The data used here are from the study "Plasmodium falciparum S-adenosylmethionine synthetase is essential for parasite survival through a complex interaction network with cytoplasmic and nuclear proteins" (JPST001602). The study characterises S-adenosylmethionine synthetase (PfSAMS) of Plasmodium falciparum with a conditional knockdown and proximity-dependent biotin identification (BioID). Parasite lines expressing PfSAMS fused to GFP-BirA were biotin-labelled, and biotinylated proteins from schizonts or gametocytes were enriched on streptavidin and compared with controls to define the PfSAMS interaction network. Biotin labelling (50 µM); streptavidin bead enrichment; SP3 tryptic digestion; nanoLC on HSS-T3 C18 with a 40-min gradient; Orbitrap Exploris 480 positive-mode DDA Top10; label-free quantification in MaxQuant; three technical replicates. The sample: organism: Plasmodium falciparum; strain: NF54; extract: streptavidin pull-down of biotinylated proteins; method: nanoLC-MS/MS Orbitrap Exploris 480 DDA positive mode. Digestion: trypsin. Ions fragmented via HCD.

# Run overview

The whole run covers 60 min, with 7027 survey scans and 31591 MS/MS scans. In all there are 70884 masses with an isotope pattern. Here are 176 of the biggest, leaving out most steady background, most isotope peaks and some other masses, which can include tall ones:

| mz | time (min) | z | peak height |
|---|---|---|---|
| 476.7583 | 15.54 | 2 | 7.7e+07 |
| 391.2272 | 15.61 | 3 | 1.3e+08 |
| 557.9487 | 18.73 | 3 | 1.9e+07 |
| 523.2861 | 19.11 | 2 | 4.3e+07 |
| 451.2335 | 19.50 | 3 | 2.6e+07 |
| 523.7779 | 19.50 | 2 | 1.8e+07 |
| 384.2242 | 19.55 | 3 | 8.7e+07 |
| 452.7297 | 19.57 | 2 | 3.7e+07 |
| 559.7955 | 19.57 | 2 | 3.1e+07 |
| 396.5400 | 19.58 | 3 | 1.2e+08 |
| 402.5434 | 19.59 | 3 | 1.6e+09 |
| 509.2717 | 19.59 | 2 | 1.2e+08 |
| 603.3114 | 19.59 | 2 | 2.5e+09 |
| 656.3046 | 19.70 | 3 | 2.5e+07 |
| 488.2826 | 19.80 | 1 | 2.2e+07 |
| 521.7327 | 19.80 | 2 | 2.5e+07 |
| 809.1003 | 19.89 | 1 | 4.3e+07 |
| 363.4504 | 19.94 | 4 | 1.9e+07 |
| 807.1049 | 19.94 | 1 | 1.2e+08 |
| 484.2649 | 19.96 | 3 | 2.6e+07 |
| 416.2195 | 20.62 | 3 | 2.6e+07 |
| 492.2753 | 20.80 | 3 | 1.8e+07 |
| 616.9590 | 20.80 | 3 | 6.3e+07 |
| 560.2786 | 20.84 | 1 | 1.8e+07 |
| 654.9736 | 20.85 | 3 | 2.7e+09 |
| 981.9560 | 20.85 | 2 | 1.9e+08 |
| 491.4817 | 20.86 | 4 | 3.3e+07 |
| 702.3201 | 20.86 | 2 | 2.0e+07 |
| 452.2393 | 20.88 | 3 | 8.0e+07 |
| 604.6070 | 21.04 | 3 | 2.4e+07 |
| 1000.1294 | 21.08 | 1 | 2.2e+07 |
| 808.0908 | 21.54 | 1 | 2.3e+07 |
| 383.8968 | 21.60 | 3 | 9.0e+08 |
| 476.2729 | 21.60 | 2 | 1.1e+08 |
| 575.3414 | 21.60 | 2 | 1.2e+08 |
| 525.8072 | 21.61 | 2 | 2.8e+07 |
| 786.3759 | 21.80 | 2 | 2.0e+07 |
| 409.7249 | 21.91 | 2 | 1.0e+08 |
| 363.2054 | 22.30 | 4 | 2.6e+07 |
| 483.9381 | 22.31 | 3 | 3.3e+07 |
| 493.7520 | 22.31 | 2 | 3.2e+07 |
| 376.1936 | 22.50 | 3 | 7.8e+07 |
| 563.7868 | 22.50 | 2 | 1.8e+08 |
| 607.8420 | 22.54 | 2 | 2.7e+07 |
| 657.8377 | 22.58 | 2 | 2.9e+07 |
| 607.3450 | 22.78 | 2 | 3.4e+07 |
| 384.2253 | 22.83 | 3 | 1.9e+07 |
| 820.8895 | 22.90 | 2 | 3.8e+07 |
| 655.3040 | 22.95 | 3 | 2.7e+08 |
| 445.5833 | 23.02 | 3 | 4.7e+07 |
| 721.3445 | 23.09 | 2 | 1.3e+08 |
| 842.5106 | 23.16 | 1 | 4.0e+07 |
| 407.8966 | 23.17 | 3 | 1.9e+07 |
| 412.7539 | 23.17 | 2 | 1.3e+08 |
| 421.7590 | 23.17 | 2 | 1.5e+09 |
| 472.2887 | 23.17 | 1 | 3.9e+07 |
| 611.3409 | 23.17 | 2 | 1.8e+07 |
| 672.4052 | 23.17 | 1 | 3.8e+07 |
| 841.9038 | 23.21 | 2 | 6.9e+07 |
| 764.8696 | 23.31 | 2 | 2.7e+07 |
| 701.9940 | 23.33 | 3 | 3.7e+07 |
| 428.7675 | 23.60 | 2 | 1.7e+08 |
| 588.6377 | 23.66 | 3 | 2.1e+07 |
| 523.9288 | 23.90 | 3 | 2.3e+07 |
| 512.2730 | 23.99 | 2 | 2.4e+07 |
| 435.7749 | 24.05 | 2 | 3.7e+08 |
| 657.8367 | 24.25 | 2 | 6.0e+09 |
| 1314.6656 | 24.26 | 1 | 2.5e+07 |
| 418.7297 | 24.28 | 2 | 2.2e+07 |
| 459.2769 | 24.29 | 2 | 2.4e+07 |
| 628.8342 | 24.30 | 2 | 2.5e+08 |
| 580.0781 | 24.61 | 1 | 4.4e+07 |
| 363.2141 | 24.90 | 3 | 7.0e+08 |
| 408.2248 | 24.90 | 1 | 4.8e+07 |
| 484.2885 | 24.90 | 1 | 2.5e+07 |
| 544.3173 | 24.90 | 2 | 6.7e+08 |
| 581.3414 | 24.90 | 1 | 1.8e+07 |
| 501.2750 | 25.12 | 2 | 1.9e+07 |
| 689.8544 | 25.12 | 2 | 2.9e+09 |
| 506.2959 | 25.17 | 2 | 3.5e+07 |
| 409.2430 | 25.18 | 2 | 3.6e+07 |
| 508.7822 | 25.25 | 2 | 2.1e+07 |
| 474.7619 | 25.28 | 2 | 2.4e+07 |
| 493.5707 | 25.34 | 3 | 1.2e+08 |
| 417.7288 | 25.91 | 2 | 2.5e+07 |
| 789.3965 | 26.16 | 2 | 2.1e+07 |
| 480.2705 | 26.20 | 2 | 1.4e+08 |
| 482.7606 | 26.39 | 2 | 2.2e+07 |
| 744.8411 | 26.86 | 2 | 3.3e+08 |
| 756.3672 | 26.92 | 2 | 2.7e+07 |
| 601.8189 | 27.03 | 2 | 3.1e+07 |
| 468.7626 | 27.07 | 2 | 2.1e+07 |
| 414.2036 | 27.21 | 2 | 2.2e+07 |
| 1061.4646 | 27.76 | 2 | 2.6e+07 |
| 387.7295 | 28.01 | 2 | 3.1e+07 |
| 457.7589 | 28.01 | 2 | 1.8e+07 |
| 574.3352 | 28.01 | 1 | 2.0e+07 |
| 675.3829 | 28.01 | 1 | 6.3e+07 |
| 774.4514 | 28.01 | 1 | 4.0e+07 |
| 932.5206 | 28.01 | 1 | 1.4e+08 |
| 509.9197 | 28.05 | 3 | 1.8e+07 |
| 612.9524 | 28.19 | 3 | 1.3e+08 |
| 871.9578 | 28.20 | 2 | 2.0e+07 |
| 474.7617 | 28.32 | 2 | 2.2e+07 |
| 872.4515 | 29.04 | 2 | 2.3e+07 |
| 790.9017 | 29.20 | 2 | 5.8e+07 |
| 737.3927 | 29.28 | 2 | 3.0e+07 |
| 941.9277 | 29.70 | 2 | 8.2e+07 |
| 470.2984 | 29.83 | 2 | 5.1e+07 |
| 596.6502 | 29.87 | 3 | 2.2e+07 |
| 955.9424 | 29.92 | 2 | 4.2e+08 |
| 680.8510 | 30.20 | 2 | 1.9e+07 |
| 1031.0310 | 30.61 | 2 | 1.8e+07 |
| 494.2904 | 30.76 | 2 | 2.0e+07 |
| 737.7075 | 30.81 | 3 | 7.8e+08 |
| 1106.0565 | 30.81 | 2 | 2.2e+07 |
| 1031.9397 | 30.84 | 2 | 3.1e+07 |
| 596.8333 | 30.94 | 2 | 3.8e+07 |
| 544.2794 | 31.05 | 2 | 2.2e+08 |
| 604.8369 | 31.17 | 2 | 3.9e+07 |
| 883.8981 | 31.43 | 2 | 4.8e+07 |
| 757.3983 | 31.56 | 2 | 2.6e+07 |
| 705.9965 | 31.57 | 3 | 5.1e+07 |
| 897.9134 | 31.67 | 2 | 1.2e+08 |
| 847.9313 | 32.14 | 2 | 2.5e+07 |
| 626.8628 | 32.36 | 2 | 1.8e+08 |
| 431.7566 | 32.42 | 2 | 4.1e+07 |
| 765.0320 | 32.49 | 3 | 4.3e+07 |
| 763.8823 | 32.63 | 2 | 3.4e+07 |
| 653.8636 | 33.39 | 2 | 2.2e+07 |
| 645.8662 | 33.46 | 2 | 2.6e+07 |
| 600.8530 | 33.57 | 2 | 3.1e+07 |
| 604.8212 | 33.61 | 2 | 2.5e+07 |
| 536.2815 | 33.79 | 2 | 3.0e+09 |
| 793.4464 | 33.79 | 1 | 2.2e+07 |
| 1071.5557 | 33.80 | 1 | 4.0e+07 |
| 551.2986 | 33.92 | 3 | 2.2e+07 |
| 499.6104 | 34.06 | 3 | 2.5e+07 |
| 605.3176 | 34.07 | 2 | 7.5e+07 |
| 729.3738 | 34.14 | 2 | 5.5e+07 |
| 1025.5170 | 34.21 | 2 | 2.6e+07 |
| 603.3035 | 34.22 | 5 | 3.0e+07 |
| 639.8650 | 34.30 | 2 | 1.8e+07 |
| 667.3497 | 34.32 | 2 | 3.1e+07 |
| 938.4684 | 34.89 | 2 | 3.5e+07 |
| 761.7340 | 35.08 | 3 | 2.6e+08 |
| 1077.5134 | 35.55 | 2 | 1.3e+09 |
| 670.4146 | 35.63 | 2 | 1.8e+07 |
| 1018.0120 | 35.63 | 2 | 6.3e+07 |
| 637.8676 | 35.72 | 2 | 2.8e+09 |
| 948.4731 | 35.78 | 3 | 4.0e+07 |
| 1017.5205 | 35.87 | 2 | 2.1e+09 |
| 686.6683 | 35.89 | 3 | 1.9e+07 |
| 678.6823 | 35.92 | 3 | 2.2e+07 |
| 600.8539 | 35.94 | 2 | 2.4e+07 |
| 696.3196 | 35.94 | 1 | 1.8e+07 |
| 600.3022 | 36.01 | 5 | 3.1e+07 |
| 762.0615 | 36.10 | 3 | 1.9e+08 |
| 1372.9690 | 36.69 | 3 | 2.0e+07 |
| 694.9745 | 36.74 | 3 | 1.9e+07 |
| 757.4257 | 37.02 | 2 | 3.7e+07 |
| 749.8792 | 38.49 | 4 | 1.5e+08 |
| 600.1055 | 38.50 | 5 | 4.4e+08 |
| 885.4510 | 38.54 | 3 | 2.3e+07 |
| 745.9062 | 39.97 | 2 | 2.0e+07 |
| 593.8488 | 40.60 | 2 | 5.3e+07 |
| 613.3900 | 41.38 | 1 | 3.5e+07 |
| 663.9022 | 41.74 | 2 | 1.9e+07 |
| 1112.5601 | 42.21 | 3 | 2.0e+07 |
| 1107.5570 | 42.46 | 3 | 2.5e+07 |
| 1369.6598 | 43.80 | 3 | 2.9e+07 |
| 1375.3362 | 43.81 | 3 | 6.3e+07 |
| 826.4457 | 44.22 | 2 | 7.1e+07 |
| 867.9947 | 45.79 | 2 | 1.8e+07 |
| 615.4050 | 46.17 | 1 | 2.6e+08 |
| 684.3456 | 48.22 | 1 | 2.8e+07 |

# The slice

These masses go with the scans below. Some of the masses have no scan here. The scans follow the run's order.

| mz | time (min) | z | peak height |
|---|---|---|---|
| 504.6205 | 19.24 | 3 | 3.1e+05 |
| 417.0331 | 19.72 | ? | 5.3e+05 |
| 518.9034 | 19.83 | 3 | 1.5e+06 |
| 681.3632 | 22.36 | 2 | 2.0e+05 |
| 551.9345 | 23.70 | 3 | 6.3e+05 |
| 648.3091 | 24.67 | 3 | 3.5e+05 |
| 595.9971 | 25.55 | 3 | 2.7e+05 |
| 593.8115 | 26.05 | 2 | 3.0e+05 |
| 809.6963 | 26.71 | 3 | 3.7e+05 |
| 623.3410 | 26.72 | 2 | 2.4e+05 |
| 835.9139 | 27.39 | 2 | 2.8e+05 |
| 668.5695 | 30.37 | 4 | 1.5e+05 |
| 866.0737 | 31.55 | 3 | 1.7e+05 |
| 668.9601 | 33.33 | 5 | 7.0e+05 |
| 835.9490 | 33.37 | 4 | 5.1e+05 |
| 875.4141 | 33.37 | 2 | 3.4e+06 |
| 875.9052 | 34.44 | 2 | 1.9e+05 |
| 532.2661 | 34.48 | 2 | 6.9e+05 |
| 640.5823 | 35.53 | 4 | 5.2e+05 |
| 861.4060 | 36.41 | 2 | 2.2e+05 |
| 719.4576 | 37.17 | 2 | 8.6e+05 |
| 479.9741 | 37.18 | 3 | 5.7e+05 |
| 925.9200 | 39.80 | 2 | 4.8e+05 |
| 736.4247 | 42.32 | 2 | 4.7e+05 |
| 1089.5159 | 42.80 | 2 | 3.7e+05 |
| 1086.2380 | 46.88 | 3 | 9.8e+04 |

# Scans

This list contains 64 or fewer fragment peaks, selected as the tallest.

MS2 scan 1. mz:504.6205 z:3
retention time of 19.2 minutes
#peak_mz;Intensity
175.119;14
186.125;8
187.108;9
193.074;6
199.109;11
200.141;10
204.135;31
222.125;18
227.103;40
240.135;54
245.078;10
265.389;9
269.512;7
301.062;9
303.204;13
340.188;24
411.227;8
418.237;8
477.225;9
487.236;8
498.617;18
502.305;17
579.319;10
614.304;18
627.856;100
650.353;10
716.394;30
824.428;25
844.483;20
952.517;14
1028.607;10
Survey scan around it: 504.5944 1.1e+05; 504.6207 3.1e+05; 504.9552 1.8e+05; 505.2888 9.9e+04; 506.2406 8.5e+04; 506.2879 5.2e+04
Peak annotations: 204.14 is y2 +GK | 303.20 is y3 +V | 502.31 is y5 +AQ | 716.39 is y7 +DV | 844.48 is y8 +K | 1028.61 is y10 +LA | 579.32 is y11(2+) +E | 627.86 is y12(2+) +P | 186.13 is y2-H2O | 187.11 is y2-NH3 | 240.14 is b2-H2O | 650.35 is b6-H2O | 498.62 is precursor-H2O(3+) | 199.11 is int PE-CO | 200.14 is int AK | 227.10 is int PE | 340.19 is int PEL | 411.23 is int PELA
Candidate peptides:
* EKPELAKDVAQVGK [99%]

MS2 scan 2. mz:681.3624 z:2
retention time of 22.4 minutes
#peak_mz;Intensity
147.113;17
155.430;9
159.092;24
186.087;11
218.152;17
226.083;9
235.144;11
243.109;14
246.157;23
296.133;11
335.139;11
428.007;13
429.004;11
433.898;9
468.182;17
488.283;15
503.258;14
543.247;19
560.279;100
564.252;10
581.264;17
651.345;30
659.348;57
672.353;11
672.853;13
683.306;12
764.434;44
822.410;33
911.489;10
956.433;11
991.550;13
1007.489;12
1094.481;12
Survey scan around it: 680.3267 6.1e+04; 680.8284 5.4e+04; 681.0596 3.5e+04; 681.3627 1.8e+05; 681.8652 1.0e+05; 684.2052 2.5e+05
Peak annotations: 147.11 is y1 +K | 218.15 is y2 +A | 488.28 is y5 +GNV | 651.35 is y6 +Y | 764.43 is y7 +I | 991.55 is y9 +NI | 243.11 is b2 +QN | 226.08 is b2-NH3 | 468.18 is b4-NH3 | 581.26 is b5-NH3 | 672.35 is precursor-H2O(2+) | 672.85 is precursor-NH3(2+)
Candidate peptides:
* QNQNIIYGNVAK [99%]

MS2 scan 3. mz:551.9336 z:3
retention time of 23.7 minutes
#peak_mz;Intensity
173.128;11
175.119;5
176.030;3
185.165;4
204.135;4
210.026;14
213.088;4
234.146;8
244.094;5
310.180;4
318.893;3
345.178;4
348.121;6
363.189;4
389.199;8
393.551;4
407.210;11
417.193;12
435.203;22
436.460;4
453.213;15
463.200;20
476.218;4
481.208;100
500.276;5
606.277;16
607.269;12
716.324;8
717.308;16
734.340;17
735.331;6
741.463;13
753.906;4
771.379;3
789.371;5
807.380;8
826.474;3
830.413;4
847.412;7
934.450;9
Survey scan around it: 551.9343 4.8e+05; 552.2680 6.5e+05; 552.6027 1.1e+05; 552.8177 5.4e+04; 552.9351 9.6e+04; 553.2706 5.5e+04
Peak annotations: 234.15 is y2 +SK | 363.19 is y3 +E | 606.28 is y5 +NE | 734.34 is y6 +Q | 847.41 is y7 +L | 934.45 is y8 +S | 476.22 is b4 | 607.27 is b5 +M | 807.38 is b7 +LS | 345.18 is y3-H2O | 716.32 is y6-H2O | 717.31 is y6-NH3 | 789.37 is b7-H2O | 348.12 is int TDM
Candidate peptides:
* MKTDMLSLQNEESK [50%]
* MKTDMLSIQNEESK [50%]
Mass alone cannot separate the I and L versions.

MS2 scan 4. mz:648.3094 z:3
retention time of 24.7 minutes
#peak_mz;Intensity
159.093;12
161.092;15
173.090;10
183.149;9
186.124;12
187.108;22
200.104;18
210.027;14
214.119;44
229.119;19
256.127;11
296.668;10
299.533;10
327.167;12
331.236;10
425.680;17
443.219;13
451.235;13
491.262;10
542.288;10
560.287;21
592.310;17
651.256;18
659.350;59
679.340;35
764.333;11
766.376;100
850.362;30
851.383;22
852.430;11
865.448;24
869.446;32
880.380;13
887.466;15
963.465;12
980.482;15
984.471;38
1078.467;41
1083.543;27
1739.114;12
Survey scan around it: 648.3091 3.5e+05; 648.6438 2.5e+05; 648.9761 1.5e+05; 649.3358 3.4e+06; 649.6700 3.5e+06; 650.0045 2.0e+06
Peak annotations: 331.24 is y3 +LAK | 491.26 is y4 +C(cam) | 592.31 is y5 +T | 679.34 is y6 +S | 766.38 is y7 +S | 865.45 is y8 +V | 980.48 is y9 +D | 200.10 is b2 +AQ | 443.22 is b4 +KD | 850.36 is b7 +EYD | 425.68 is b7(2+) | 1078.47 is b9 +LD
Candidate peptides:
* AQKDEYDLDVSSTC(cam)LAK [99%]

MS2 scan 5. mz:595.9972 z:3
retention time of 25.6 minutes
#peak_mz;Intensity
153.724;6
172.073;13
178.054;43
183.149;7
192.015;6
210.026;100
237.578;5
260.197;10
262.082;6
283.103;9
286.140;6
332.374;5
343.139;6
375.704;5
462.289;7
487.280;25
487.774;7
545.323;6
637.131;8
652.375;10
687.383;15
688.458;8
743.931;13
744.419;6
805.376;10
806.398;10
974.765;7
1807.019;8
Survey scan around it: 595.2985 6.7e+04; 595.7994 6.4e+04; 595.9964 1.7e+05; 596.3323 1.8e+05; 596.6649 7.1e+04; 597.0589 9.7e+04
Peak annotations: 260.20 is y2 +IK | 462.29 is y4 +TT | 688.46 is y6 +LI | 687.38 is y12(2+) | 743.93 is y13(2+) +L | 172.07 is b2 +GN | 283.10 is b3-NH3
Candidate peptides:
* GNQLADENKQLITTIK [90%]

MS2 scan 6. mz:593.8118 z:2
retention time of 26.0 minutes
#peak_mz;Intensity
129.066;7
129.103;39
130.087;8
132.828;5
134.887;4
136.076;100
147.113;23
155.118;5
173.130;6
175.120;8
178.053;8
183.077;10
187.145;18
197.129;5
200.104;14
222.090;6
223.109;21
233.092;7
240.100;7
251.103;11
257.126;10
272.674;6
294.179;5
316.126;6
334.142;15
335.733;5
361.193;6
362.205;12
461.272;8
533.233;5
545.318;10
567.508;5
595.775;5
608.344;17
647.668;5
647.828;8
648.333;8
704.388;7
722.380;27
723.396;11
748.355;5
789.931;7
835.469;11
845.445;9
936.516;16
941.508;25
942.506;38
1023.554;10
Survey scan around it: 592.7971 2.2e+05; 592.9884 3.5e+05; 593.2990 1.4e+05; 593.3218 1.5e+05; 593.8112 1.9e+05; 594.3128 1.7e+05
Peak annotations: 147.11 is y1 +K | 362.21 is y3 +NT | 461.27 is y4 +V | 608.34 is y5 +F | 722.38 is y6 +N | 835.47 is y7 +I | 936.52 is y8 +T | 1023.55 is y9 +S | 251.10 is b2 +YS | 129.10 is y1-H2O | 130.09 is y1-NH3 | 233.09 is b2-H2O | 334.14 is b3-H2O | 223.11 is a2 | 136.08 is immonium Y
Candidate peptides:
* YSTINFVNTK [99%]

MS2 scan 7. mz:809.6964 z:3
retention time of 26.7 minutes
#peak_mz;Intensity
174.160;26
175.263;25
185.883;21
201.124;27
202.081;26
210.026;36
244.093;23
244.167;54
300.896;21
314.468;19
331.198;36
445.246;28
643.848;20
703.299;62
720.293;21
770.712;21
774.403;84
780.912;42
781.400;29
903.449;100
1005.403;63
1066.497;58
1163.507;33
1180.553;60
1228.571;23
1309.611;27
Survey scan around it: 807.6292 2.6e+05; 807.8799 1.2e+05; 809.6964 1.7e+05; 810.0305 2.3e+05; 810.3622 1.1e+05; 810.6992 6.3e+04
Peak annotations: 244.17 is y2 +PK | 331.20 is y3 +S | 445.25 is y4 +N | 774.40 is y7 +DTL | 903.45 is y8 +E | 1066.50 is y9 +Y | 1180.55 is y10 +N | 1309.61 is y11 +E | 1005.40 is b9 | 1163.51 is y10-NH3 | 244.09 is int NE
Candidate peptides:
* GNKDTNEMDLENYEDTLNSPK [90%]

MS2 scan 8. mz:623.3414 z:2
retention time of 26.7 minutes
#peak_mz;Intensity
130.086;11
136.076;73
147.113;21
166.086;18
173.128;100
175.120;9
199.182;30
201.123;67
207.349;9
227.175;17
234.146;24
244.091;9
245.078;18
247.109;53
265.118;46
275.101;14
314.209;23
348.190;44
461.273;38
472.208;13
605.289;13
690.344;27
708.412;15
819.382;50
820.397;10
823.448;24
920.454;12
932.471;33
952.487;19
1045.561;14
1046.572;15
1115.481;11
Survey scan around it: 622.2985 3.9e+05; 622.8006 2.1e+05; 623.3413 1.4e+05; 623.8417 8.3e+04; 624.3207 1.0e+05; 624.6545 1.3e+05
Peak annotations: 147.11 is y1 +K | 234.15 is y2 +S | 348.19 is y3 +N | 461.27 is y4 +I | 690.34 is y6 +ND | 819.38 is y7 +E | 932.47 is y8 +L | 1045.56 is y9 +L | 201.12 is b2 +SI | 314.21 is b3 +L | 130.09 is y1-NH3 | 173.13 is a2 | 199.18 is int IL-CO | 227.18 is int IL | 244.09 is int EN | 472.21 is int LEND | 1046.57 is y9+i
Candidate peptides:
* SILLENDINSK [99%]

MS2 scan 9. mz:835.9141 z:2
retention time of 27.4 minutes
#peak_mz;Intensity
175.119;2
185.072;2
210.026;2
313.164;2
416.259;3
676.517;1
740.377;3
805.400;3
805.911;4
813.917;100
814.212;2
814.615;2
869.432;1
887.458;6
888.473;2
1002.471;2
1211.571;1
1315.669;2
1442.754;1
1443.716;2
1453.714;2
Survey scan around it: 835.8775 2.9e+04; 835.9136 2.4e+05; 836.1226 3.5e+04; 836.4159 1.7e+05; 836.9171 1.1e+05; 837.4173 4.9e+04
Peak annotations: no ion series assigned
Candidate peptides: unknown

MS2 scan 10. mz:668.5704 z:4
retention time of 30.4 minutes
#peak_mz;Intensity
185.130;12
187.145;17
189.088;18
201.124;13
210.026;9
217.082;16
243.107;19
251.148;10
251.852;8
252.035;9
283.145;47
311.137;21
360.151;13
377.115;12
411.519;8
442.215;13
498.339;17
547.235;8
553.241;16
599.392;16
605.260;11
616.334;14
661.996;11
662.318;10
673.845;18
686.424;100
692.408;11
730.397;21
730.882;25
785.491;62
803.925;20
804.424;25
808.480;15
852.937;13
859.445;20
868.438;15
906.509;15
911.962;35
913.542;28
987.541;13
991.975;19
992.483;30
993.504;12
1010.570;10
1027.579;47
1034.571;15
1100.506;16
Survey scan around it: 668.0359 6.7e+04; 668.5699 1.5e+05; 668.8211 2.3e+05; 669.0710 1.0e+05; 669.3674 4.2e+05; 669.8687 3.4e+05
Peak annotations: 730.40 is y6 | 859.45 is y7 +E | 987.54 is y8 +K | 616.33 is y10(2+) +ML | 673.85 is y11(2+) +D | 803.93 is y13(2+) +FI | 868.44 is y14(2+) +E | 911.96 is y15(2+) +S | 991.98 is y16(2+) +C(cam) | 360.15 is b4 | 377.12 is int SEC(cam) | 804.42 is y13(2+)+i | 992.48 is y16(2+)+i
Candidate peptides:
* GSNTISEC(cam)SEFIDMLKEQKANNR [90%]
Apparently also in the isolation window: TTTQDVGFLTVR, 2+, precursor 669.36. Ions: 547.24 is b5 | 692.41 is y6 | 906.51 is y8 | 1034.57 is y9

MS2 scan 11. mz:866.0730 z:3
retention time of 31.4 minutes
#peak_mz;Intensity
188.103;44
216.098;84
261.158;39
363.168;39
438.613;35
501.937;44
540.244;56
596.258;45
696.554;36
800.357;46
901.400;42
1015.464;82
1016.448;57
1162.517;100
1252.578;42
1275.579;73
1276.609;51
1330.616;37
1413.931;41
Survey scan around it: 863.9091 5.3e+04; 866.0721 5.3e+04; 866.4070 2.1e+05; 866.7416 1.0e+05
Peak annotations: 261.16 is y2 +NK | 800.36 is y6 | 901.40 is y7 +T | 1015.46 is y8 +N | 1162.52 is y9 +F | 1275.58 is y10 +I | 216.10 is b2 +NT | 596.26 is b10-NH3(2+) | 188.10 is a2 | 363.17 is int FNT
Candidate peptides:
* NTYDNKENTQIIFNTFNYDNK [90%]

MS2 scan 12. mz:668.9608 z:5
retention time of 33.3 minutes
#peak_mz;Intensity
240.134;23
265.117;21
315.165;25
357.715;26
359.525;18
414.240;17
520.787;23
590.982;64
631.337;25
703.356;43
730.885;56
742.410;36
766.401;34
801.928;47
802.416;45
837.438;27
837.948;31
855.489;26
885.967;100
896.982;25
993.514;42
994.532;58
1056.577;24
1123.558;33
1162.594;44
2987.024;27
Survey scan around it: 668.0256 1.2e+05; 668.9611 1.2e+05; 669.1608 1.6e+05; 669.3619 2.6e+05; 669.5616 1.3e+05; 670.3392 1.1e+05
Peak annotations: 703.36 is y6 | 1162.59 is y10 | 631.34 is y11(2+) +V | 730.89 is y13(2+) +AQ | 766.40 is y14(2+) +A | 801.93 is y15(2+) +A | 837.44 is y16(2+) +A | 885.97 is y17(2+) +P | 590.98 is y17(3+) | 993.51 is y20(2+) +GSA | 414.24 is b4 | 315.17 is b6(2+) +QS | 742.41 is b7 +L | 855.49 is b8 +L | 1056.58 is b10 +SN | 896.98 is b19-NH3(2+) | 240.13 is int APA
Candidate peptides:
* GKDIQSLLSNLSVGSAPAAAAQVTTEKPSEDKK [90%]

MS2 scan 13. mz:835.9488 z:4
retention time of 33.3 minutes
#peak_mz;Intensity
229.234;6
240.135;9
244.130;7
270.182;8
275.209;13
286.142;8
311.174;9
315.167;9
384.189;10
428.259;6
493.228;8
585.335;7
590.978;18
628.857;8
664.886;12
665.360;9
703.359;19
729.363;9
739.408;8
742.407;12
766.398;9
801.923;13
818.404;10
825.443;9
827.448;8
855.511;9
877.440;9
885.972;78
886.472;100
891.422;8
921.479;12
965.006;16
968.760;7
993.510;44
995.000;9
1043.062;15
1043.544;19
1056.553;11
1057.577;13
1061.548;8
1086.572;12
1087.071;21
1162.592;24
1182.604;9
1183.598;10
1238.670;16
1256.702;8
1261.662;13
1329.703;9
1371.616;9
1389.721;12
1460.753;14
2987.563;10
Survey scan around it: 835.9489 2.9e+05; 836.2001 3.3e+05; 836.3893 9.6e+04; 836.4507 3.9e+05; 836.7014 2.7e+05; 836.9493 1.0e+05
The same neutral mass as scan 12, at another charge and at about the same time. The peaks in common include that scan's b10, y6, y10, y14(2+), y15(2+), y17(2+), y17(3+) and y20(2+).
Peak annotations: 275.21 is y2 +KK | 703.36 is y6 | 1061.55 is y9 +TEK | 1162.59 is y10 +T | 1261.66 is y11 +V | 1389.72 is y12 +Q | 1460.75 is y13 +A | 766.40 is y14(2+) +A | 801.92 is y15(2+) +A | 885.97 is y17(2+) +PA | 590.98 is y17(3+) | 921.48 is y18(2+) +A | 965.01 is y19(2+) +S | 993.51 is y20(2+) +G | 1043.06 is y21(2+) +V | 1086.57 is y22(2+) +S | 315.17 is b6(2+) | 742.41 is b7 +L | 1056.55 is b10 +LSN | 585.34 is b11(2+) +L | 1256.70 is b12 +S | 628.86 is b12(2+) | 1043.54 is y9-H2O | 877.44 is y17-NH3(2+) | 1238.67 is b12-H2O | 825.44 is b17-H2O(2+) | 1182.60 is b25-NH3(2+) | 240.14 is int APA | 244.13 is int KD | 311.17 is int APAA | 886.47 is y17(2+)+i | 1087.07 is y22(2+)+i
Candidate peptides:
* GKDIQSLLSNLSVGSAPAAAAQVTTEKPSEDKK [99%]

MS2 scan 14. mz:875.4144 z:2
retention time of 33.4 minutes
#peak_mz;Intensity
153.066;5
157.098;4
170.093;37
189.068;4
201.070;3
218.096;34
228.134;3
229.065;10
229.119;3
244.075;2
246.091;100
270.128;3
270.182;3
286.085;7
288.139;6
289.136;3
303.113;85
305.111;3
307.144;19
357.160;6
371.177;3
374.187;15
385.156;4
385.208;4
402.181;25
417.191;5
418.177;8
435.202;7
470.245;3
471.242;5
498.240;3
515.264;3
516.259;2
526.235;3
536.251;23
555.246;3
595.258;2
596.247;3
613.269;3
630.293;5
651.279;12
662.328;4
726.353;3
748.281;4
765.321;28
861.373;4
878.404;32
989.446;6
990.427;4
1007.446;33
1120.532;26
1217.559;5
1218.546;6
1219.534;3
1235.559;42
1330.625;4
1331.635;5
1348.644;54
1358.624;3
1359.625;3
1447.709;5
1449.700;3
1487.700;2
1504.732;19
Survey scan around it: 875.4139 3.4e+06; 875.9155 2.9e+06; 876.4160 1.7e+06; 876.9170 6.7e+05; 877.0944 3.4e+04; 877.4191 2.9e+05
Peak annotations: 307.14 is y2 +C(cam)K | 435.20 is y3 +Q | 536.25 is y4 +T | 651.28 is y5 +D | 765.32 is y6 +N | 878.40 is y7 +L | 1007.45 is y8 +E | 1120.53 is y9 +L | 1235.56 is y10 +D | 1348.64 is y11 +L | 1447.71 is y12 +V | 1504.73 is y13 +G | 246.09 is b2 +NM | 303.11 is b3 +G | 402.18 is b4 +V | 515.26 is b5 +L | 630.29 is b6 +D | 289.14 is y2-H2O | 417.19 is y3-H2O | 418.18 is y3-NH3 | 861.37 is y7-NH3 | 989.45 is y8-H2O | 990.43 is y8-NH3 | 1217.56 is y10-H2O | 1330.63 is y11-H2O | 1487.70 is y13-NH3 | 229.07 is b2-NH3 | 286.09 is b3-NH3 | 385.16 is b4-NH3 | 498.24 is b5-NH3 | 613.27 is b6-NH3 | 726.35 is b7-NH3 | 218.10 is a2 | 374.19 is a4 | 157.10 is int GV | 189.07 is int MG | 228.13 is int LN | 229.12 is int LD | 270.18 is int GVL | 288.14 is int MGV | 385.21 is int GVLD | 471.24 is int LDLE | 1331.64 is y11-H2O+i
Candidate peptides:
* NMGVLDLELNDTQC(cam)K [99%]

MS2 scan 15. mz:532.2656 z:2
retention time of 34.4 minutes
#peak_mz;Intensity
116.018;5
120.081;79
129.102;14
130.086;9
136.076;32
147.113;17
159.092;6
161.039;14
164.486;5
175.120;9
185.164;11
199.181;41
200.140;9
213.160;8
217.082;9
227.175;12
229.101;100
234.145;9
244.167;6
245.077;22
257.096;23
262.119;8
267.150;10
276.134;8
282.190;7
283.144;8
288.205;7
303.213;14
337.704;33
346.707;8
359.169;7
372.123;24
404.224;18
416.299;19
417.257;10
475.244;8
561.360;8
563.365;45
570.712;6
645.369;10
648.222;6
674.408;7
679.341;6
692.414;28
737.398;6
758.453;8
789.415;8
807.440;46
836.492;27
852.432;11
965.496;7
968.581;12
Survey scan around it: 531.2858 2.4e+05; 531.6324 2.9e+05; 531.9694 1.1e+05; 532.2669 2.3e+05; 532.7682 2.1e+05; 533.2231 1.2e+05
Peak annotations: 147.11 is y1 +K | 303.21 is y2 +R | 416.30 is y3 +L | 563.37 is y4 +F | 282.19 is y4(2+) | 692.41 is y5 +E | 346.71 is y5(2+) | 807.44 is y6 +D | 404.22 is y6(2+) | 257.10 is b2 +C(pyrocam)I | 372.12 is b3 +D | 648.22 is b5 +EF | 129.10 is y1-H2O | 130.09 is y1-NH3 | 674.41 is y5-H2O | 337.70 is y5-H2O(2+) | 789.42 is y6-H2O | 116.02 is a1 | 229.10 is a2 | 217.08 is int DE-CO | 245.08 is int DE | 120.08 is immonium F
Candidate peptides:
* C(pyrocam)IDEFLRK [75%]

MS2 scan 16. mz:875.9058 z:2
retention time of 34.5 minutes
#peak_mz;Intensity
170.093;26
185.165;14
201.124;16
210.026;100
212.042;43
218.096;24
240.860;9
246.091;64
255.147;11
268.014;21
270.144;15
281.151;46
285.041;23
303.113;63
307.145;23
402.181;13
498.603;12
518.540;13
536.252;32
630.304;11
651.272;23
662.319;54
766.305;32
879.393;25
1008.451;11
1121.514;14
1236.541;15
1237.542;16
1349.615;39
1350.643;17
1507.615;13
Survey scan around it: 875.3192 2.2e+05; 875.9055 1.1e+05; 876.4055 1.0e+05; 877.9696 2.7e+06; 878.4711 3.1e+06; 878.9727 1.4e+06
Against scan 14, this peptide measures about 0.98 Da heavier. Shared peaks include scan 14's b2, b3, b4, b6, y2, y4 and y5. Moved by the same mass: scan 14's y6 to 766.31, y7 to 879.39, y9 to 1121.51, y10 to 1236.54, y11 to 1349.62.
Peak annotations: 307.15 is y2 +C(cam)K | 536.25 is y4 +TQ | 651.27 is y5 +D | 766.31 is y6 +N(deam) | 879.39 is y7 +L | 1121.51 is y9 +LE | 1236.54 is y10 +D | 1349.62 is y11 +L | 246.09 is b2 +NM | 303.11 is b3 +G | 402.18 is b4 +V | 630.30 is b6 +LD | 218.10 is a2 | 1237.54 is y10+i
Candidate peptides:
* NMGVLDLELN(deam)DTQC(cam)K [99%]

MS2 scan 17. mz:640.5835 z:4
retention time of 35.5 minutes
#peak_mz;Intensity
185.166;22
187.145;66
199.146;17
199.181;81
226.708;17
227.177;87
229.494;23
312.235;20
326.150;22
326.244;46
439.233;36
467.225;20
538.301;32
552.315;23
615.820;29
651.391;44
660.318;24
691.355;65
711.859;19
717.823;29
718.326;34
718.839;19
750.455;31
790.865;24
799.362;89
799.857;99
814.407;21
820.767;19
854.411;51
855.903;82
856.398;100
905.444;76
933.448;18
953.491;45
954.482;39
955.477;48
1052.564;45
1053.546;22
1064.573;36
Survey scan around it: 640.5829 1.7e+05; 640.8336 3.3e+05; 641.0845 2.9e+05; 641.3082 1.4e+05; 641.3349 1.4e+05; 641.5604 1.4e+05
Peak annotations: 933.45 is y8 | 467.23 is y8(2+) | 660.32 is y11(2+) +EEK | 717.82 is y12(2+) +D | 799.36 is y13(2+) +Y | 855.90 is y14(2+) +L | 905.44 is y15(2+) +V | 820.77 is y22(3+) | 615.82 is y22(4+) | 538.30 is b6 | 651.39 is b7 +L | 750.46 is b8 +V | 326.15 is int PGGN | 326.24 is int ILV | 439.23 is int PGGNI | 552.32 is int PGGNIL | 718.33 is y12(2+)+i | 799.86 is y13(2+)+i | 856.40 is y14(2+)+i
Candidate peptides:
* VPGGNILVVLYDEEKEQDRGNSK [90%]

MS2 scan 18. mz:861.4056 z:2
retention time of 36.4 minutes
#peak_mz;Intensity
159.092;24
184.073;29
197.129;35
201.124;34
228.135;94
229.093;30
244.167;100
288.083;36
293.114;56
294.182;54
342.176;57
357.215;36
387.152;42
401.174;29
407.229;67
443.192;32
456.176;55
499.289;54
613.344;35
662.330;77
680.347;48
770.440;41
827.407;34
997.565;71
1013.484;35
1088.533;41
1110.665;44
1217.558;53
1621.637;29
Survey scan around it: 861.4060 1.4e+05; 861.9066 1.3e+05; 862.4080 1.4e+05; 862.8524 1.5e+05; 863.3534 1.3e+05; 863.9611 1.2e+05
Peak annotations: 244.17 is y2 +PK | 407.23 is y3 +Y | 680.35 is y5 +C(cam)I | 827.41 is y6 +F | 1088.53 is y8 +NF | 1217.56 is y9 +E | 228.14 is b2 +IN | 342.18 is b3 +N
Candidate peptides:
* INNYENFFC(cam)IYPK [99%]

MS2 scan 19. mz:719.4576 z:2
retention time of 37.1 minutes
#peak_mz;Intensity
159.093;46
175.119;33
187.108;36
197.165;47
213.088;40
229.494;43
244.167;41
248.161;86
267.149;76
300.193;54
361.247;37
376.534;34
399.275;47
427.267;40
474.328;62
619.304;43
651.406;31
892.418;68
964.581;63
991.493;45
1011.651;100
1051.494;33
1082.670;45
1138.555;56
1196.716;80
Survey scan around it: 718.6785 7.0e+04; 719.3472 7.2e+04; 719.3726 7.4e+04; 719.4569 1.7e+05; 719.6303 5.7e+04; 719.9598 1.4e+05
Peak annotations: 248.16 is y2 +TK | 361.25 is y3 +L | 474.33 is y4 +L | 1011.65 is y9 | 1082.67 is y10 +A | 1196.72 is y11 +N | 427.27 is b4 | 964.58 is b9 | 651.41 is int PIDLVL
Candidate peptides:
* KINAPIDLVLLTK [99%]

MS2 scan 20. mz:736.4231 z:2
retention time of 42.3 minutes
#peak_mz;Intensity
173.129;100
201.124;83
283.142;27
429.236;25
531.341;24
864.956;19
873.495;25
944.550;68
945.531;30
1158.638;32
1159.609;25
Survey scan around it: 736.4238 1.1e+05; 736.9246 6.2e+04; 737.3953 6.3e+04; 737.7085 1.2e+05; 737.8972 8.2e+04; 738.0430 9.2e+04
Peak annotations: 531.34 is y5 | 873.50 is y8 +DNL | 944.55 is y9 +A | 1158.64 is y11 +DV | 201.12 is b2 +SL | 429.24 is b4 +LD | 173.13 is a2
Candidate peptides:
* SLLDVADNLSLAIK [90%]

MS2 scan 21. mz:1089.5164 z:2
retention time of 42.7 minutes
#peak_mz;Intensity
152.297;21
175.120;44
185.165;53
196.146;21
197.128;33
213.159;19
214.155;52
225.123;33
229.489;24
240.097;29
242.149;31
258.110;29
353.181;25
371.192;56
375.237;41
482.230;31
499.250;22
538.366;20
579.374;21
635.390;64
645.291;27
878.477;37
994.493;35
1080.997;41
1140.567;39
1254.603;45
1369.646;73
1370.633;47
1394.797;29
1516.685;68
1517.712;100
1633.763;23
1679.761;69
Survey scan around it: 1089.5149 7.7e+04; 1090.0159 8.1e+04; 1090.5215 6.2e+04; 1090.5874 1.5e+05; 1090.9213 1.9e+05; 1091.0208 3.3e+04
Peak annotations: 175.12 is y1 +R | 375.24 is y3 +SL | 635.39 is y5 +FL | 878.48 is y7 +QD | 1140.57 is y9 +FD | 1254.60 is y10 +N | 1369.65 is y11 +D | 1516.69 is y12 +F | 1679.76 is y13 +Y | 242.15 is b2 +QL | 371.19 is b3 +E | 499.25 is b4 +Q | 225.12 is b2-NH3 | 353.18 is b3-H2O | 482.23 is b4-NH3 | 645.29 is b5-NH3 | 214.16 is a2 | 1081.00 is precursor-NH3(2+) | 240.10 is int EQ-H2O | 258.11 is int EQ
Candidate peptides:
* QLEQYFDNFDQDFLSLR [99%]

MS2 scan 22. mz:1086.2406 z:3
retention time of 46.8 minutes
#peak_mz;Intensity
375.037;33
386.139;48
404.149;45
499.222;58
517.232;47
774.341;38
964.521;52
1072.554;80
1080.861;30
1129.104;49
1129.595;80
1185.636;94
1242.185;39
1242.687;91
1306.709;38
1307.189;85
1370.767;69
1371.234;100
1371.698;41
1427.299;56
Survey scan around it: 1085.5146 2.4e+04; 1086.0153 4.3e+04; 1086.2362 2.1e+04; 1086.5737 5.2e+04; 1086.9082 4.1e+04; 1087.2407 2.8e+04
Peak annotations: 964.52 is y17(2+) | 1072.55 is y19(2+) +SE | 1129.10 is y20(2+) +L | 1185.64 is y21(2+) +I | 1242.19 is y22(2+) +L | 1306.71 is y23(2+) +E | 1427.30 is y25(2+) +IQ | 404.15 is b3 +(ac)-MET | 517.23 is b4 +I | 774.34 is b6 +QE | 386.14 is b3-H2O | 499.22 is b4-H2O | 1242.69 is y22(2+)+i
Candidate peptides:
* (ac)-METIQELILSEENKTNIAVLNLGTNDRR [90%]

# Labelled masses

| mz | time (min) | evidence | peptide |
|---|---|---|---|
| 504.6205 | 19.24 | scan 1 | EKPELAKDVAQVGK |
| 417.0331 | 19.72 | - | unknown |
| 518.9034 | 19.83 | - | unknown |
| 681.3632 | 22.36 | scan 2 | QNQNIIYGNVAK |
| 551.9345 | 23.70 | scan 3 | MKTDMLSLQNEESK (I or L uncertain) |
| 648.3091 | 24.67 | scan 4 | AQKDEYDLDVSSTC(cam)LAK |
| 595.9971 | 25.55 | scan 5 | GNQLADENKQLITTIK |
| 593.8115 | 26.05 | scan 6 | YSTINFVNTK |
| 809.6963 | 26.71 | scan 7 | GNKDTNEMDLENYEDTLNSPK |
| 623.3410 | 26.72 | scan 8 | SILLENDINSK |
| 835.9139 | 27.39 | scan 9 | unknown |
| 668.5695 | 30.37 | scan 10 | GSNTISEC(cam)SEFIDMLKEQKANNR |
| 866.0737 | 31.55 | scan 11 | NTYDNKENTQIIFNTFNYDNK |
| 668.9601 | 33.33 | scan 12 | GKDIQSLLSNLSVGSAPAAAAQVTTEKPSEDKK |
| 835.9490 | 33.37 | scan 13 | GKDIQSLLSNLSVGSAPAAAAQVTTEKPSEDKK |
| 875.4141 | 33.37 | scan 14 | NMGVLDLELNDTQC(cam)K |
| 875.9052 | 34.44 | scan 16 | NMGVLDLELN(deam)DTQC(cam)K |
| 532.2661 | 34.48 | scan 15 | C(pyrocam)IDEFLRK (uncertain) |
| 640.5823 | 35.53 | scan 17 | VPGGNILVVLYDEEKEQDRGNSK |
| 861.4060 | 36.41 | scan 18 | INNYENFFC(cam)IYPK |
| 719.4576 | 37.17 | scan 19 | KINAPIDLVLLTK |
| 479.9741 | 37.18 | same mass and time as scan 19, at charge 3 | KINAPIDLVLLTK |
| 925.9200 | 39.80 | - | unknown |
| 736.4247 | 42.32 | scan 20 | SLLDVADNLSLAIK |
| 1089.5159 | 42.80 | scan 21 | QLEQYFDNFDQDFLSLR |
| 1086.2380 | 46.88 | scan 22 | (ac)-METIQELILSEENKTNIAVLNLGTNDRR |